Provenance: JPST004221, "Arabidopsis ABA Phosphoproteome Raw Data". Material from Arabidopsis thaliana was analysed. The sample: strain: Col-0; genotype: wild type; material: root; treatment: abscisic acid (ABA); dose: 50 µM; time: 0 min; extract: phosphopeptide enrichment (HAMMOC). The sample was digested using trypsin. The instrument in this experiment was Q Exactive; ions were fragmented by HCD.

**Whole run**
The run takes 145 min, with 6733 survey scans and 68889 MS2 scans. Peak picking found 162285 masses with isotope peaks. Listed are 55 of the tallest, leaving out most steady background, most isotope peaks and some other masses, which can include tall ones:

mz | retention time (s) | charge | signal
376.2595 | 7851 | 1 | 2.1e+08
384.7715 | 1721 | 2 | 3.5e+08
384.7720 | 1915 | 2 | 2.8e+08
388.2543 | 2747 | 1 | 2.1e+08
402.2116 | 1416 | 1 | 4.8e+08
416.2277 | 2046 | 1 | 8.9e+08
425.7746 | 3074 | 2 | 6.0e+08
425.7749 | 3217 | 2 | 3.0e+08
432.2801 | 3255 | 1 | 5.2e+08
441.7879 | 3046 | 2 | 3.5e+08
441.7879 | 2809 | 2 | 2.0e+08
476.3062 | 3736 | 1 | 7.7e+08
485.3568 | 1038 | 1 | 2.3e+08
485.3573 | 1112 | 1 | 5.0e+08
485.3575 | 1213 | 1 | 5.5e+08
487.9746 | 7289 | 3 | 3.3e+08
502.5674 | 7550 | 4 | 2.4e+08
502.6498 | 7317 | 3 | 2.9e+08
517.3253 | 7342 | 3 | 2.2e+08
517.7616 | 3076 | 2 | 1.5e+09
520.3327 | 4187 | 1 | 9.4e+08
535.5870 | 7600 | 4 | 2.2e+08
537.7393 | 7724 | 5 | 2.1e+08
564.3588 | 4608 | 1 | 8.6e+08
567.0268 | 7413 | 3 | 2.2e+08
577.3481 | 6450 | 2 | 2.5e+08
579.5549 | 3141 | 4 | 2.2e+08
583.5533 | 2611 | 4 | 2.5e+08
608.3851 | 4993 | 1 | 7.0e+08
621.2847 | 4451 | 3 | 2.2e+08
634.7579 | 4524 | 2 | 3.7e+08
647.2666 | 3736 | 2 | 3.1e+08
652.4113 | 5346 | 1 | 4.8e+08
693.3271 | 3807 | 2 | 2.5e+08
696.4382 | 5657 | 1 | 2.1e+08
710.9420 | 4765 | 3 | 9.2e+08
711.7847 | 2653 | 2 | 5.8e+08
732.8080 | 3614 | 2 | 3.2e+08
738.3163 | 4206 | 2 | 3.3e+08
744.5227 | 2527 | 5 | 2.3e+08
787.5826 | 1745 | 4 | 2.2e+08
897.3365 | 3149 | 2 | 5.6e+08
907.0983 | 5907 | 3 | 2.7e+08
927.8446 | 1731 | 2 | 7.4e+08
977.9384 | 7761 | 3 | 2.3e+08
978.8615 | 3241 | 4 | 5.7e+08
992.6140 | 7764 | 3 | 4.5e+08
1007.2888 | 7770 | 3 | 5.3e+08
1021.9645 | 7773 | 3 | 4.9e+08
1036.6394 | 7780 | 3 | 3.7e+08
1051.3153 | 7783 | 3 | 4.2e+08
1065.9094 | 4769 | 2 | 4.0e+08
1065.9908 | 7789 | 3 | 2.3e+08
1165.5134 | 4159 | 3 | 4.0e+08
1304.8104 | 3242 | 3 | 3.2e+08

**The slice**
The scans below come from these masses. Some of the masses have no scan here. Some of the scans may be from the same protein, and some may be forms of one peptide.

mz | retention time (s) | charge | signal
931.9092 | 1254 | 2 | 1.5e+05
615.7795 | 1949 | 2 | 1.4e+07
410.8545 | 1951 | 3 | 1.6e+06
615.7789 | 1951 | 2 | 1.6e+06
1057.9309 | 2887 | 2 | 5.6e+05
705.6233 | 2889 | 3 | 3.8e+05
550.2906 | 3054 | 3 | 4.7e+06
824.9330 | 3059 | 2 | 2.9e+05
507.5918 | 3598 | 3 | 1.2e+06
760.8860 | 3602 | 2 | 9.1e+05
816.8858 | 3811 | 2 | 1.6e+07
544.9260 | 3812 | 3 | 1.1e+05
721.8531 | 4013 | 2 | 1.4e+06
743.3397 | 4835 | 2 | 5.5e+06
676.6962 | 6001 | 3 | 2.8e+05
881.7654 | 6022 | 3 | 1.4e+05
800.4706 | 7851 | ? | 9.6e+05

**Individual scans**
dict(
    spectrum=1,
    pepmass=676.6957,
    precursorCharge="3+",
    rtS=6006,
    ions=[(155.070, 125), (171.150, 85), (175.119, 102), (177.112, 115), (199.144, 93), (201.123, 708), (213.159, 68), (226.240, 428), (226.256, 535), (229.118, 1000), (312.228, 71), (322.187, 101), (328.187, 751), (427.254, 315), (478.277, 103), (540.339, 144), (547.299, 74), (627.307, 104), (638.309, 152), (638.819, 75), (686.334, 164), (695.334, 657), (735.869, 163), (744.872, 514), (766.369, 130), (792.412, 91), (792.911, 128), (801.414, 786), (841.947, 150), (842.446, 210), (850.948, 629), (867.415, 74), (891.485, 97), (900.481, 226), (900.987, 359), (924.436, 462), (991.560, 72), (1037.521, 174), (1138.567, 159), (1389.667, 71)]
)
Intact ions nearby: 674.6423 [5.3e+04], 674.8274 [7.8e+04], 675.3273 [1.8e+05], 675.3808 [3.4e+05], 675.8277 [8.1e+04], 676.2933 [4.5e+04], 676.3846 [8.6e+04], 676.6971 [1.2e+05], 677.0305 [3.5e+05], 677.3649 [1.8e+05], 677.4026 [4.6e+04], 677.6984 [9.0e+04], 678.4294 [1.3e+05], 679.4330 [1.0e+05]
Best candidate: DLVVLVGGHTIGTAGC[Carbamidomethyl]GVFR
Conf.: confident
From: Peroxidase 71 (PER71, Q43387)
Peak annotations:
m/z 229.118: b2
m/z 801.414: y16^2+
m/z 328.187: b3
m/z 201.123: a2
m/z 695.334: y6
m/z 850.948: y17^2+
m/z 744.872: y15^2+
m/z 924.436: y9
m/z 900.987: y18^2+ isotope
m/z 427.254: b4
m/z 900.481: y18^2+
m/z 842.446: y17-H2O^2+ isotope
m/z 1037.521: y10
m/z 686.334: y14-H2O^2+
m/z 735.869: y15-H2O^2+
m/z 1138.567: y11
m/z 638.309: y5
m/z 841.947: y17-H2O^2+
m/z 540.339: b5
m/z 766.369: y7
m/z 792.911: y16-H2O^2+ isotope
m/z 478.277: y4
m/z 175.119: y1
m/z 322.187: y2
m/z 891.485: y18-H2O^2+
m/z 199.144: VV internal
m/z 792.412: y16-H2O^2+
m/z 171.150: VV-CO internal
m/z 867.415: y8
m/z 991.560: b10
m/z 312.228: LVV internal
m/z 1389.667: y14
m/z 213.159: LV internal

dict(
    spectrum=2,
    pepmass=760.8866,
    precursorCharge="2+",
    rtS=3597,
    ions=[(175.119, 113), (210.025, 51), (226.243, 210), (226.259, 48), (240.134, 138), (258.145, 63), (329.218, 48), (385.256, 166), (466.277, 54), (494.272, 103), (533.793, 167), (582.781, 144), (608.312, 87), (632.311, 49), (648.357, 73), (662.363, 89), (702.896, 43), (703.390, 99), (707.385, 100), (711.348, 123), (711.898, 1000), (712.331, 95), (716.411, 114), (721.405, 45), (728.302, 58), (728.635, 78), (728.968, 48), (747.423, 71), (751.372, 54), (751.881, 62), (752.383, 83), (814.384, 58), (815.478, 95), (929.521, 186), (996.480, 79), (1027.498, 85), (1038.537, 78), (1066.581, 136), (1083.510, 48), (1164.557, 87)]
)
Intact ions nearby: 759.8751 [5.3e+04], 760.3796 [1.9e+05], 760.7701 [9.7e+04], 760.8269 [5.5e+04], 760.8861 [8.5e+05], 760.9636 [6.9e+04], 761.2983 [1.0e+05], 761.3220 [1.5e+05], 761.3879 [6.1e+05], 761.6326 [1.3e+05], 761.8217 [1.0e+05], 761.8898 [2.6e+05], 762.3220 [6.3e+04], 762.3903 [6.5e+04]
Best candidate: VSAVHNVYVS[Phospho]PLR
Conf.: confident
From: Retinoblastoma-related protein 1 (RBR1, Q9LKZ3)
Peak annotations:
m/z 711.898: precursor-H3PO4^2+
m/z 929.521: y8-H3PO4
m/z 533.793: y9-H3PO4^2+
m/z 385.256: y3
m/z 582.781: y9^2+
m/z 240.134: b3-H2O
m/z 1066.581: y9-H3PO4
m/z 711.348: y12^2+
m/z 716.411: y6-H3PO4
m/z 175.119: y1
m/z 494.272: b5
m/z 707.385: b7
m/z 815.478: y7-H3PO4
m/z 662.363: y12-H3PO4^2+
m/z 1164.557: y9
m/z 608.312: b6
m/z 1027.498: y8
m/z 752.383: precursor-H2O^2+ isotope
m/z 1038.537: b10-H3PO4
m/z 258.145: b3
m/z 751.881: precursor-H2O^2+
m/z 814.384: y6
m/z 466.277: a5
m/z 632.311: y10^2+

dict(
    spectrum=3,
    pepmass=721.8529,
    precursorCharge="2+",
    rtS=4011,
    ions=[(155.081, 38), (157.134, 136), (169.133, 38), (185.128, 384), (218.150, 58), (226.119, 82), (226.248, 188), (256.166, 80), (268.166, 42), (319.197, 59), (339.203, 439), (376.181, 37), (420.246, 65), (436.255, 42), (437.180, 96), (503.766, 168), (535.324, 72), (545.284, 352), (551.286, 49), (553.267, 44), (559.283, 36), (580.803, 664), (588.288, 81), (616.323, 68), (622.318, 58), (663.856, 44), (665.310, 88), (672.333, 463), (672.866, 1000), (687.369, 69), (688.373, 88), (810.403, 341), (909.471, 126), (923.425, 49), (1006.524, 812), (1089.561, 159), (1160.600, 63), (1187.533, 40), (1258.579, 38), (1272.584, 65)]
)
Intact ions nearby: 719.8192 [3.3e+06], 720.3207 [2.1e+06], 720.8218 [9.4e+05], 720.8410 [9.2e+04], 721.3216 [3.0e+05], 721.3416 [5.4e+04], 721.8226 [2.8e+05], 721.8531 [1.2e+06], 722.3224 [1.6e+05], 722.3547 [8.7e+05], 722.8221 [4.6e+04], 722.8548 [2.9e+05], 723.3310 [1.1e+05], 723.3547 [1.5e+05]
Best candidate: LAAT[Phospho]PVSTAMTTAK
Conf.: confident
From: Retinoblastoma-related protein 1 (RBR1, Q9LKZ3)
Peak annotations:
m/z 672.866: precursor-H3PO4^2+
m/z 1006.524: y10
m/z 580.803: y12-H3PO4^2+
m/z 339.203: b4-H3PO4
m/z 185.128: b2
m/z 545.284: y11-H3PO4^2+
m/z 810.403: y8
m/z 503.766: y10^2+
m/z 1089.561: y11-H3PO4
m/z 157.134: a2
m/z 909.471: y9
m/z 437.180: b4
m/z 665.310: y13^2+
m/z 256.166: b3
m/z 535.324: b6-H3PO4
m/z 616.323: y13-H3PO4^2+
m/z 420.246: y4
m/z 1160.600: y12-H3PO4
m/z 319.197: y3
m/z 218.150: y2
m/z 622.318: y6
m/z 551.286: y5
m/z 436.255: b5-H3PO4
m/z 1187.533: y11
m/z 1258.579: y12

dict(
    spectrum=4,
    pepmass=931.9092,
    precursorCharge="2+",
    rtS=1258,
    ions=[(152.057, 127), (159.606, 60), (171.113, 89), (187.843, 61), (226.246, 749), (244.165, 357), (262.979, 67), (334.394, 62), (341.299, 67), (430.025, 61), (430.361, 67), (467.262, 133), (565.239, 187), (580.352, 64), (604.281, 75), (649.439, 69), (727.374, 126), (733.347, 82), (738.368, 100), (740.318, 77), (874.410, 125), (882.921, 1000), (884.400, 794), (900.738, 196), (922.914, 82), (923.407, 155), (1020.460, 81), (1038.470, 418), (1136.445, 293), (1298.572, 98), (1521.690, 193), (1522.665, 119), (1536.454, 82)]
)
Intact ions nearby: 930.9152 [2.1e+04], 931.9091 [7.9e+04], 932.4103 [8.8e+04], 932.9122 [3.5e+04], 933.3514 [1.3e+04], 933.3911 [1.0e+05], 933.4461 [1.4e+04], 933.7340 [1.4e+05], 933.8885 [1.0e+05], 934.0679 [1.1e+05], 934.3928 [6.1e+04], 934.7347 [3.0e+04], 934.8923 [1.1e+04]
Best candidate: AVEANNKPEGQC[Carbamidomethyl]PGS[Phospho]PK
Conf.: probable
From: Retinoblastoma-related protein 1 (RBR1, Q9LKZ3)
Peak annotations:
m/z 882.921: precursor-H3PO4^2+
m/z 1038.470: y10-H3PO4
m/z 244.165: y2
m/z 1136.445: y10
m/z 1521.690: b15-H3PO4
m/z 565.239: y5
m/z 467.262: y5-H3PO4
m/z 727.374: b7
m/z 1298.572: b12
m/z 171.113: b2
m/z 733.347: y14-H3PO4^2+

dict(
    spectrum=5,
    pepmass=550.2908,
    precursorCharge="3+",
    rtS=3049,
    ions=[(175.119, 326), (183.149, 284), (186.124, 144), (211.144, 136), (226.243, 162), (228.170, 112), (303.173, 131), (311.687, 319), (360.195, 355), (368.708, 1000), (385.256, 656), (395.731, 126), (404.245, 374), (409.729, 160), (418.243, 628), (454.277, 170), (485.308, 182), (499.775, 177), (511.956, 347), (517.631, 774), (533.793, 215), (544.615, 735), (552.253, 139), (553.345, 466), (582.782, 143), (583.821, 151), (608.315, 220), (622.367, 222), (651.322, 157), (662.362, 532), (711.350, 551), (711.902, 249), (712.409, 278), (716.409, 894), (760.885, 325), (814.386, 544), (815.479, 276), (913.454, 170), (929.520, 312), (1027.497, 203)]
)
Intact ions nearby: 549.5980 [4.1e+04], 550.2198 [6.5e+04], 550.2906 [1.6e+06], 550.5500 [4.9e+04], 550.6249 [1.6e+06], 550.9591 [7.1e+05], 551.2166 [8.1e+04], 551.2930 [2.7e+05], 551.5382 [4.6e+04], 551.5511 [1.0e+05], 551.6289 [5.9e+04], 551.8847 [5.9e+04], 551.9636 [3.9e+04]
Relative to scan 2, this peptide measures about 128.09 Da heavier. Recurring here: that scan's y1, y3, y6, y8, y9^2+ and y12^2+. Shifted by that mass: scan 2's b5 to 622.367 (b6 here).
Best candidate: KVSAVHNVYVS[Phospho]PLR
Conf.: confident
From: Retinoblastoma-related protein 1 (RBR1, Q9LKZ3)
Peak annotations:
m/z 368.708: b7^2+
m/z 716.409: y6-H3PO4
m/z 517.631: precursor-H3PO4^3+
m/z 544.615: precursor-NH3^3+
m/z 385.256: y3
m/z 418.243: b8^2+
m/z 711.350: y12^2+
m/z 814.386: y6
m/z 662.362: y12-H3PO4^2+
m/z 553.345: y5-H3PO4
m/z 360.195: b7-NH3^2+
m/z 175.119: y1
m/z 760.885: y13^2+
m/z 311.687: b6^2+
m/z 929.520: y8-H3PO4
m/z 712.409: y13-H3PO4^2+ isotope
m/z 815.479: y7-H3PO4
m/z 711.902: y13-H3PO4^2+
m/z 622.367: b6
m/z 533.793: y9-H3PO4^2+
m/z 1027.497: y8
m/z 485.308: b5
m/z 499.775: b9^2+
m/z 913.454: y7
m/z 454.277: y4-H3PO4
m/z 409.729: b8-NH3^2+
m/z 651.322: y5
m/z 583.821: b11-H3PO4^2+
m/z 582.782: y9^2+
m/z 552.253: y4
m/z 211.144: b2-NH3
m/z 303.173: b6-NH3^2+
m/z 228.170: b2

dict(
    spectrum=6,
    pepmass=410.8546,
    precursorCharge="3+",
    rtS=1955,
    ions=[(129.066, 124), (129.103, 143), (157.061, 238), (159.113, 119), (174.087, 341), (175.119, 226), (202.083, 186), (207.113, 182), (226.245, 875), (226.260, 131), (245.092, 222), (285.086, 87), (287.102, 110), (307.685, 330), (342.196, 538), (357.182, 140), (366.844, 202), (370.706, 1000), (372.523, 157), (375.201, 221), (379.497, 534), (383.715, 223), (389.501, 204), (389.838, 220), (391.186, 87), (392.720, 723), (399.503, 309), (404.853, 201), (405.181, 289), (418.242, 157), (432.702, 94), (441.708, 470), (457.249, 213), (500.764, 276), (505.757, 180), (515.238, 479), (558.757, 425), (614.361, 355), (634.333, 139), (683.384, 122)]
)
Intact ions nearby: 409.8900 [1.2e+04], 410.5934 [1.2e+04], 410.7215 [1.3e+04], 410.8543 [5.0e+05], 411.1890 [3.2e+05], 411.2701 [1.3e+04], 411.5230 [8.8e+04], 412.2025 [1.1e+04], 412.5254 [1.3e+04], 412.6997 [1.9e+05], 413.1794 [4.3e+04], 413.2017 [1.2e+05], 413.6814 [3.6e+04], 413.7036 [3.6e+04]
Best candidate: NSFTS[Phospho]PVKDR
Conf.: confident
From: Retinoblastoma-related protein 1 (RBR1, Q9LKZ3)
Peak annotations:
m/z 392.720: y7-H3PO4^2+
m/z 342.196: y6-H3PO4^2+
m/z 515.238: y8^2+
m/z 441.708: y7^2+
m/z 558.757: y9^2+
m/z 614.361: y5
m/z 174.087: a2
m/z 307.685: y5^2+
m/z 405.181: precursor-NH3^3+
m/z 175.119: y1
m/z 404.853: precursor-H2O^3+
m/z 202.083: b2
m/z 418.242: y3
m/z 683.384: y6-H3PO4
m/z 432.702: y7-H2O^2+
m/z 391.186: y6^2+

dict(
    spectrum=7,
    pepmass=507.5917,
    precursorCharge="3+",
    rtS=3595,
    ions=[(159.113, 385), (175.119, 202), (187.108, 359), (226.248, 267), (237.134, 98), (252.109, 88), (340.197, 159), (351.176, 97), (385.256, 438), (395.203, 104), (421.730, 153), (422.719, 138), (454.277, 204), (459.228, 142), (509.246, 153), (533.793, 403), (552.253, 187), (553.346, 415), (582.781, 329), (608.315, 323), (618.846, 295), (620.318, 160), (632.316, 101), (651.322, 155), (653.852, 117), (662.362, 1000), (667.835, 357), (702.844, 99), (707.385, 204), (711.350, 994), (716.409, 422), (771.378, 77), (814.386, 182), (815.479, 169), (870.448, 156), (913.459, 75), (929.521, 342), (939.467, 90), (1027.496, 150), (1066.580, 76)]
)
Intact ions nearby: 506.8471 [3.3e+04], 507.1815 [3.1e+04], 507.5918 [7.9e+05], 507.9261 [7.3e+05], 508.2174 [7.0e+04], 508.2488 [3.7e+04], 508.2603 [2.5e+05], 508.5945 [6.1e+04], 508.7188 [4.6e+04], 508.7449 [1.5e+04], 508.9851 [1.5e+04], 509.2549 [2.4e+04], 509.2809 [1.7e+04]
The same neutral mass as scan 2, at another charge and at about the same time. The peaks in common include that scan's b7, y1, y3, y6, y8, y9^2+, y10^2+ and y12^2+.
Best candidate: VSAVHNVYVS[Phospho]PLR
Conf.: confident
From: Retinoblastoma-related protein 1 (RBR1, Q9LKZ3)
Peak annotations:
m/z 662.362: y12-H3PO4^2+
m/z 711.350: y12^2+
m/z 385.256: y3
m/z 716.409: y6-H3PO4
m/z 553.346: y5-H3PO4
m/z 533.793: y9-H3PO4^2+
m/z 159.113: a2
m/z 187.108: b2
m/z 667.835: y11^2+
m/z 929.521: y8-H3PO4
m/z 582.781: y9^2+
m/z 608.315: b6
m/z 618.846: y11-H3PO4^2+
m/z 454.277: y4-H3PO4
m/z 707.385: b7
m/z 175.119: y1
m/z 552.253: y4
m/z 814.386: y6
m/z 815.479: y7-H3PO4
m/z 870.448: b8
m/z 651.322: y5
m/z 1027.496: y8
m/z 395.203: SAVH internal
m/z 632.316: y10^2+
m/z 702.844: y12-NH3^2+
m/z 237.134: VH internal
m/z 351.176: VHN internal
m/z 252.109: HN internal
m/z 1066.580: y9-H3PO4
m/z 913.459: y7

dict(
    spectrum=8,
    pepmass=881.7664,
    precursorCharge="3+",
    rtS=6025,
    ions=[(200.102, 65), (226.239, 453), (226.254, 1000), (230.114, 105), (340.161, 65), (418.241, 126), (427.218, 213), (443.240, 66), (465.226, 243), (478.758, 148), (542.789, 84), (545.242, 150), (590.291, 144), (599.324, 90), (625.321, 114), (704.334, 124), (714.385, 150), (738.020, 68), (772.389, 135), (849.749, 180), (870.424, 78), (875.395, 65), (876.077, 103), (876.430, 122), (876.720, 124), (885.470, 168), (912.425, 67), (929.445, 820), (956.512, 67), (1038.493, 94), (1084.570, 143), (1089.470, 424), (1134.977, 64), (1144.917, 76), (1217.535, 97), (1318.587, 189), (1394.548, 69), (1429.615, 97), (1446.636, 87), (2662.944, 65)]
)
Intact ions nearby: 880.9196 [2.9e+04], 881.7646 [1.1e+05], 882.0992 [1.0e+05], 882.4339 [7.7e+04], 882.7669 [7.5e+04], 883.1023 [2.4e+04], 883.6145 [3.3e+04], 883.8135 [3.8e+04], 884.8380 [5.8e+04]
Best candidate: PTIDPTFLAQLQTQC[Carbamidomethyl]PQNGDGSVR
Conf.: confident
From: Peroxidase 71 (PER71, Q43387)
Peak annotations:
m/z 929.445: y9
m/z 1089.470: y10
m/z 465.226: y9^2+
m/z 427.218: b4
m/z 1318.587: y12
m/z 885.470: b8
m/z 545.242: y10^2+
m/z 590.291: y6
m/z 1084.570: b10
m/z 772.389: b7
m/z 418.241: y4
m/z 704.334: y7
m/z 625.321: b6
m/z 230.114: QT internal
m/z 1429.615: y13-NH3
m/z 1217.535: y11
m/z 1446.636: y13
m/z 912.425: y9-NH3
m/z 956.512: b9
m/z 200.102: AQ internal
m/z 340.161: PQN internal

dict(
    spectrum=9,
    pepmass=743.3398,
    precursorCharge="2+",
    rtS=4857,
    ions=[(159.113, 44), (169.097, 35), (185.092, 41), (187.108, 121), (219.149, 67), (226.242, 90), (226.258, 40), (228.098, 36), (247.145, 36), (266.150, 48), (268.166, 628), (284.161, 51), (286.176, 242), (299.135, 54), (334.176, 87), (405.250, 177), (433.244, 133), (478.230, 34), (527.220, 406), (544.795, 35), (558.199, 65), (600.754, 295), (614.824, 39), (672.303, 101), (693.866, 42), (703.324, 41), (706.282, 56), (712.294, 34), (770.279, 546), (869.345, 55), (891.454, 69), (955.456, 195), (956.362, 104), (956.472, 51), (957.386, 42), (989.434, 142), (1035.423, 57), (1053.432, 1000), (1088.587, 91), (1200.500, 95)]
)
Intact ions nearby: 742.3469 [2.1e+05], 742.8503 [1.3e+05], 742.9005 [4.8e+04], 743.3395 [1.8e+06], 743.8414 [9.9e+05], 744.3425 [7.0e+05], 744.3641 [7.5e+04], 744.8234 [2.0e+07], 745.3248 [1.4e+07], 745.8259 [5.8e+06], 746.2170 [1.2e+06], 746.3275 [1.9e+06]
Best candidate: VSVFPSVPDM[Oxidation]S[Phospho]PK
Conf.: confident
From: Retinoblastoma-related protein 1 (RBR1, Q9LKZ3)
Peak annotations:
m/z 1053.432: y9
m/z 268.166: b3-H2O
m/z 770.279: y6
m/z 527.220: y9^2+
m/z 600.754: y10^2+
m/z 286.176: b3
m/z 955.456: y9-H3PO4
m/z 405.250: a4
m/z 989.434: y9-CH4SO
m/z 433.244: b4
m/z 187.108: b2
m/z 672.303: y6-H3PO4
m/z 1200.500: y10
m/z 334.176: SVF internal
m/z 219.149: VF-CO internal
m/z 558.199: y4
m/z 1035.423: y9-H2O
m/z 706.282: y6-CH4SO
m/z 869.345: y7
m/z 284.161: PSV internal
m/z 266.150: PSV-H2O internal
m/z 159.113: a2
m/z 185.092: PS internal
m/z 247.145: VF internal
m/z 169.097: b2-H2O
m/z 478.230: y9-H3PO4^2+

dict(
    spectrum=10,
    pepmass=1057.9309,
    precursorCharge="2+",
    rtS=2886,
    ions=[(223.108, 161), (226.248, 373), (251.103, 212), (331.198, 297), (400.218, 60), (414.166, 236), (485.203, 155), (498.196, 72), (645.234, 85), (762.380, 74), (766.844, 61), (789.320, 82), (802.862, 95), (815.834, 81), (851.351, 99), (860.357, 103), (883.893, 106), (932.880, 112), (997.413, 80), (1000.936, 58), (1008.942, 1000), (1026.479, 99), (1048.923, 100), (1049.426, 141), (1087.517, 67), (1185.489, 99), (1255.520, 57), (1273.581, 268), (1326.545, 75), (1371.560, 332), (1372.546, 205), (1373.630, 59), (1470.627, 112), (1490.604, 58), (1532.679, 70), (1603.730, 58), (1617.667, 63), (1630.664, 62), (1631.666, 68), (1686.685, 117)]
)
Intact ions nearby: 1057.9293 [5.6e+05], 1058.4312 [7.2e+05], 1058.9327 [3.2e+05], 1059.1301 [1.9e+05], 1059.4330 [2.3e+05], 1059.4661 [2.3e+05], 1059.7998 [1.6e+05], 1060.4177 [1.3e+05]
Best candidate: SYYAC[Carbamidomethyl]VGESTHAYQS[Phospho]PSK
Conf.: confident
From: Retinoblastoma-related protein 1 (RBR1, Q9LKZ3)
Peak annotations:
m/z 1008.942: precursor-H3PO4^2+
m/z 1371.560: y12
m/z 331.198: y3
m/z 1273.581: y12-H3PO4
m/z 414.166: b3
m/z 251.103: b2
m/z 223.108: a2
m/z 485.203: b4
m/z 1049.426: precursor-NH3^2+
m/z 1686.685: b15-H3PO4
m/z 932.880: y16^2+
m/z 1470.627: y13
m/z 883.893: y16-H3PO4^2+
m/z 860.357: y7
m/z 1048.923: precursor-H2O^2+
m/z 851.351: y15^2+
m/z 1185.489: y10
m/z 645.234: b5
m/z 789.320: y6
m/z 815.834: y14^2+
m/z 997.413: y8
m/z 1326.545: b12
m/z 762.380: y7-H3PO4
m/z 498.196: y4
m/z 1532.679: y14-H3PO4
m/z 1631.666: y14 isotope
m/z 1087.517: y10-H3PO4
m/z 1617.667: b14
m/z 1630.664: y14
m/z 766.844: y14-H3PO4^2+
m/z 400.218: y4-H3PO4
m/z 1603.730: y15-H3PO4

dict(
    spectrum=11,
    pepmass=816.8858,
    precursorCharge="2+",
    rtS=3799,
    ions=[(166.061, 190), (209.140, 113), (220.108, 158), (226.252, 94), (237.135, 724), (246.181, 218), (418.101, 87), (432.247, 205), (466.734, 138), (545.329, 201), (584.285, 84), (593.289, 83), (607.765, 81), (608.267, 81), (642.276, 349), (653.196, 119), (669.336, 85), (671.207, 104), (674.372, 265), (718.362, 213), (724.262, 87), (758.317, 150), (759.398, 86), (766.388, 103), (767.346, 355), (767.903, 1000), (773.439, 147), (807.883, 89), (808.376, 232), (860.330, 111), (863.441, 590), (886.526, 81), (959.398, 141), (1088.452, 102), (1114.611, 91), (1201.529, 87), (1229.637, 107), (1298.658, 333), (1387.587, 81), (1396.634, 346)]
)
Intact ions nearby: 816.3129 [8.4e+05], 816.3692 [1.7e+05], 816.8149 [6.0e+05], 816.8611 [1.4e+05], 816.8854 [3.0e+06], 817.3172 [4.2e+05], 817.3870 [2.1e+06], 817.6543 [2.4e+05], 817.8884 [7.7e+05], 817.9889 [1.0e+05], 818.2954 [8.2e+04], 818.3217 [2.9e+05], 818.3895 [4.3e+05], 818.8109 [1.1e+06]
Best candidate: VHS[Phospho]DNNLVELGEVK
Conf.: confident
From: Protein REDUCED WALL ACETYLATION 3 (RWA3, Q66GQ5)
Peak annotations:
m/z 767.903: precursor-H3PO4^2+
m/z 237.135: b2
m/z 767.346: y13^2+
m/z 1396.634: y12
m/z 1298.658: y12-H3PO4
m/z 674.372: y6
m/z 808.376: precursor-NH3^2+
m/z 246.181: y2
m/z 718.362: y13-H3PO4^2+
m/z 432.247: y4
m/z 545.329: y5
m/z 773.439: y7
m/z 959.398: b8
m/z 209.140: a2
m/z 860.330: b7
m/z 1229.637: y11
m/z 1114.611: y10
m/z 807.883: precursor-H2O^2+
m/z 1201.529: b10
m/z 1387.587: b12
m/z 886.526: y8

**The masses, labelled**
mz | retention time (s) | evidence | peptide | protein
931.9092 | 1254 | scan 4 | AVEANNKPEGQC[Carbamidomethyl]PGS[Phospho]PK | RBR1
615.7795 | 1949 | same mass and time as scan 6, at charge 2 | NSFTS[Phospho]PVKDR | RBR1
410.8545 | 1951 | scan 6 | NSFTS[Phospho]PVKDR | RBR1
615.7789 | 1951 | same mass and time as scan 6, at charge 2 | NSFTS[Phospho]PVKDR | RBR1
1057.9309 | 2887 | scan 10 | SYYAC[Carbamidomethyl]VGESTHAYQS[Phospho]PSK | RBR1
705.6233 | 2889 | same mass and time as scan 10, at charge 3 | SYYAC[Carbamidomethyl]VGESTHAYQS[Phospho]PSK | RBR1
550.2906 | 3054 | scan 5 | KVSAVHNVYVS[Phospho]PLR | RBR1
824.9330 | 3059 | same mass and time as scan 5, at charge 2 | KVSAVHNVYVS[Phospho]PLR | RBR1
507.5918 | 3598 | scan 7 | VSAVHNVYVS[Phospho]PLR | RBR1
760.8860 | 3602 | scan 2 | VSAVHNVYVS[Phospho]PLR | RBR1
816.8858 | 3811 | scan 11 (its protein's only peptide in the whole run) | VHS[Phospho]DNNLVELGEVK | RWA3 (rests on one peptide)
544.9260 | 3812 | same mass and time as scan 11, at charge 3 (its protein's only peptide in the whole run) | VHS[Phospho]DNNLVELGEVK | RWA3 (rests on one peptide)
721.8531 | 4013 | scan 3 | LAAT[Phospho]PVSTAMTTAK | RBR1
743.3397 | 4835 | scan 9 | VSVFPSVPDM[Oxidation]S[Phospho]PK | RBR1
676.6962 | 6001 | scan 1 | DLVVLVGGHTIGTAGC[Carbamidomethyl]GVFR | PER71
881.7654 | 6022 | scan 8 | PTIDPTFLAQLQTQC[Carbamidomethyl]PQNGDGSVR | PER71
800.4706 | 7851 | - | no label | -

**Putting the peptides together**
- Scans 1 and 8: 2 peptides of Peroxidase 71 (PER71, Q43387). These scans cover residues 189-208 and 221-244 of its 328 residues.
- Scans 2, 3, 4, 5, 6, 7, 9 and 10: 7 peptides of Retinoblastoma-related protein 1 (RBR1, Q9LKZ3). These scans cover residues 403-416, 681-690, 871-914 and 928-945 of its 1013 residues.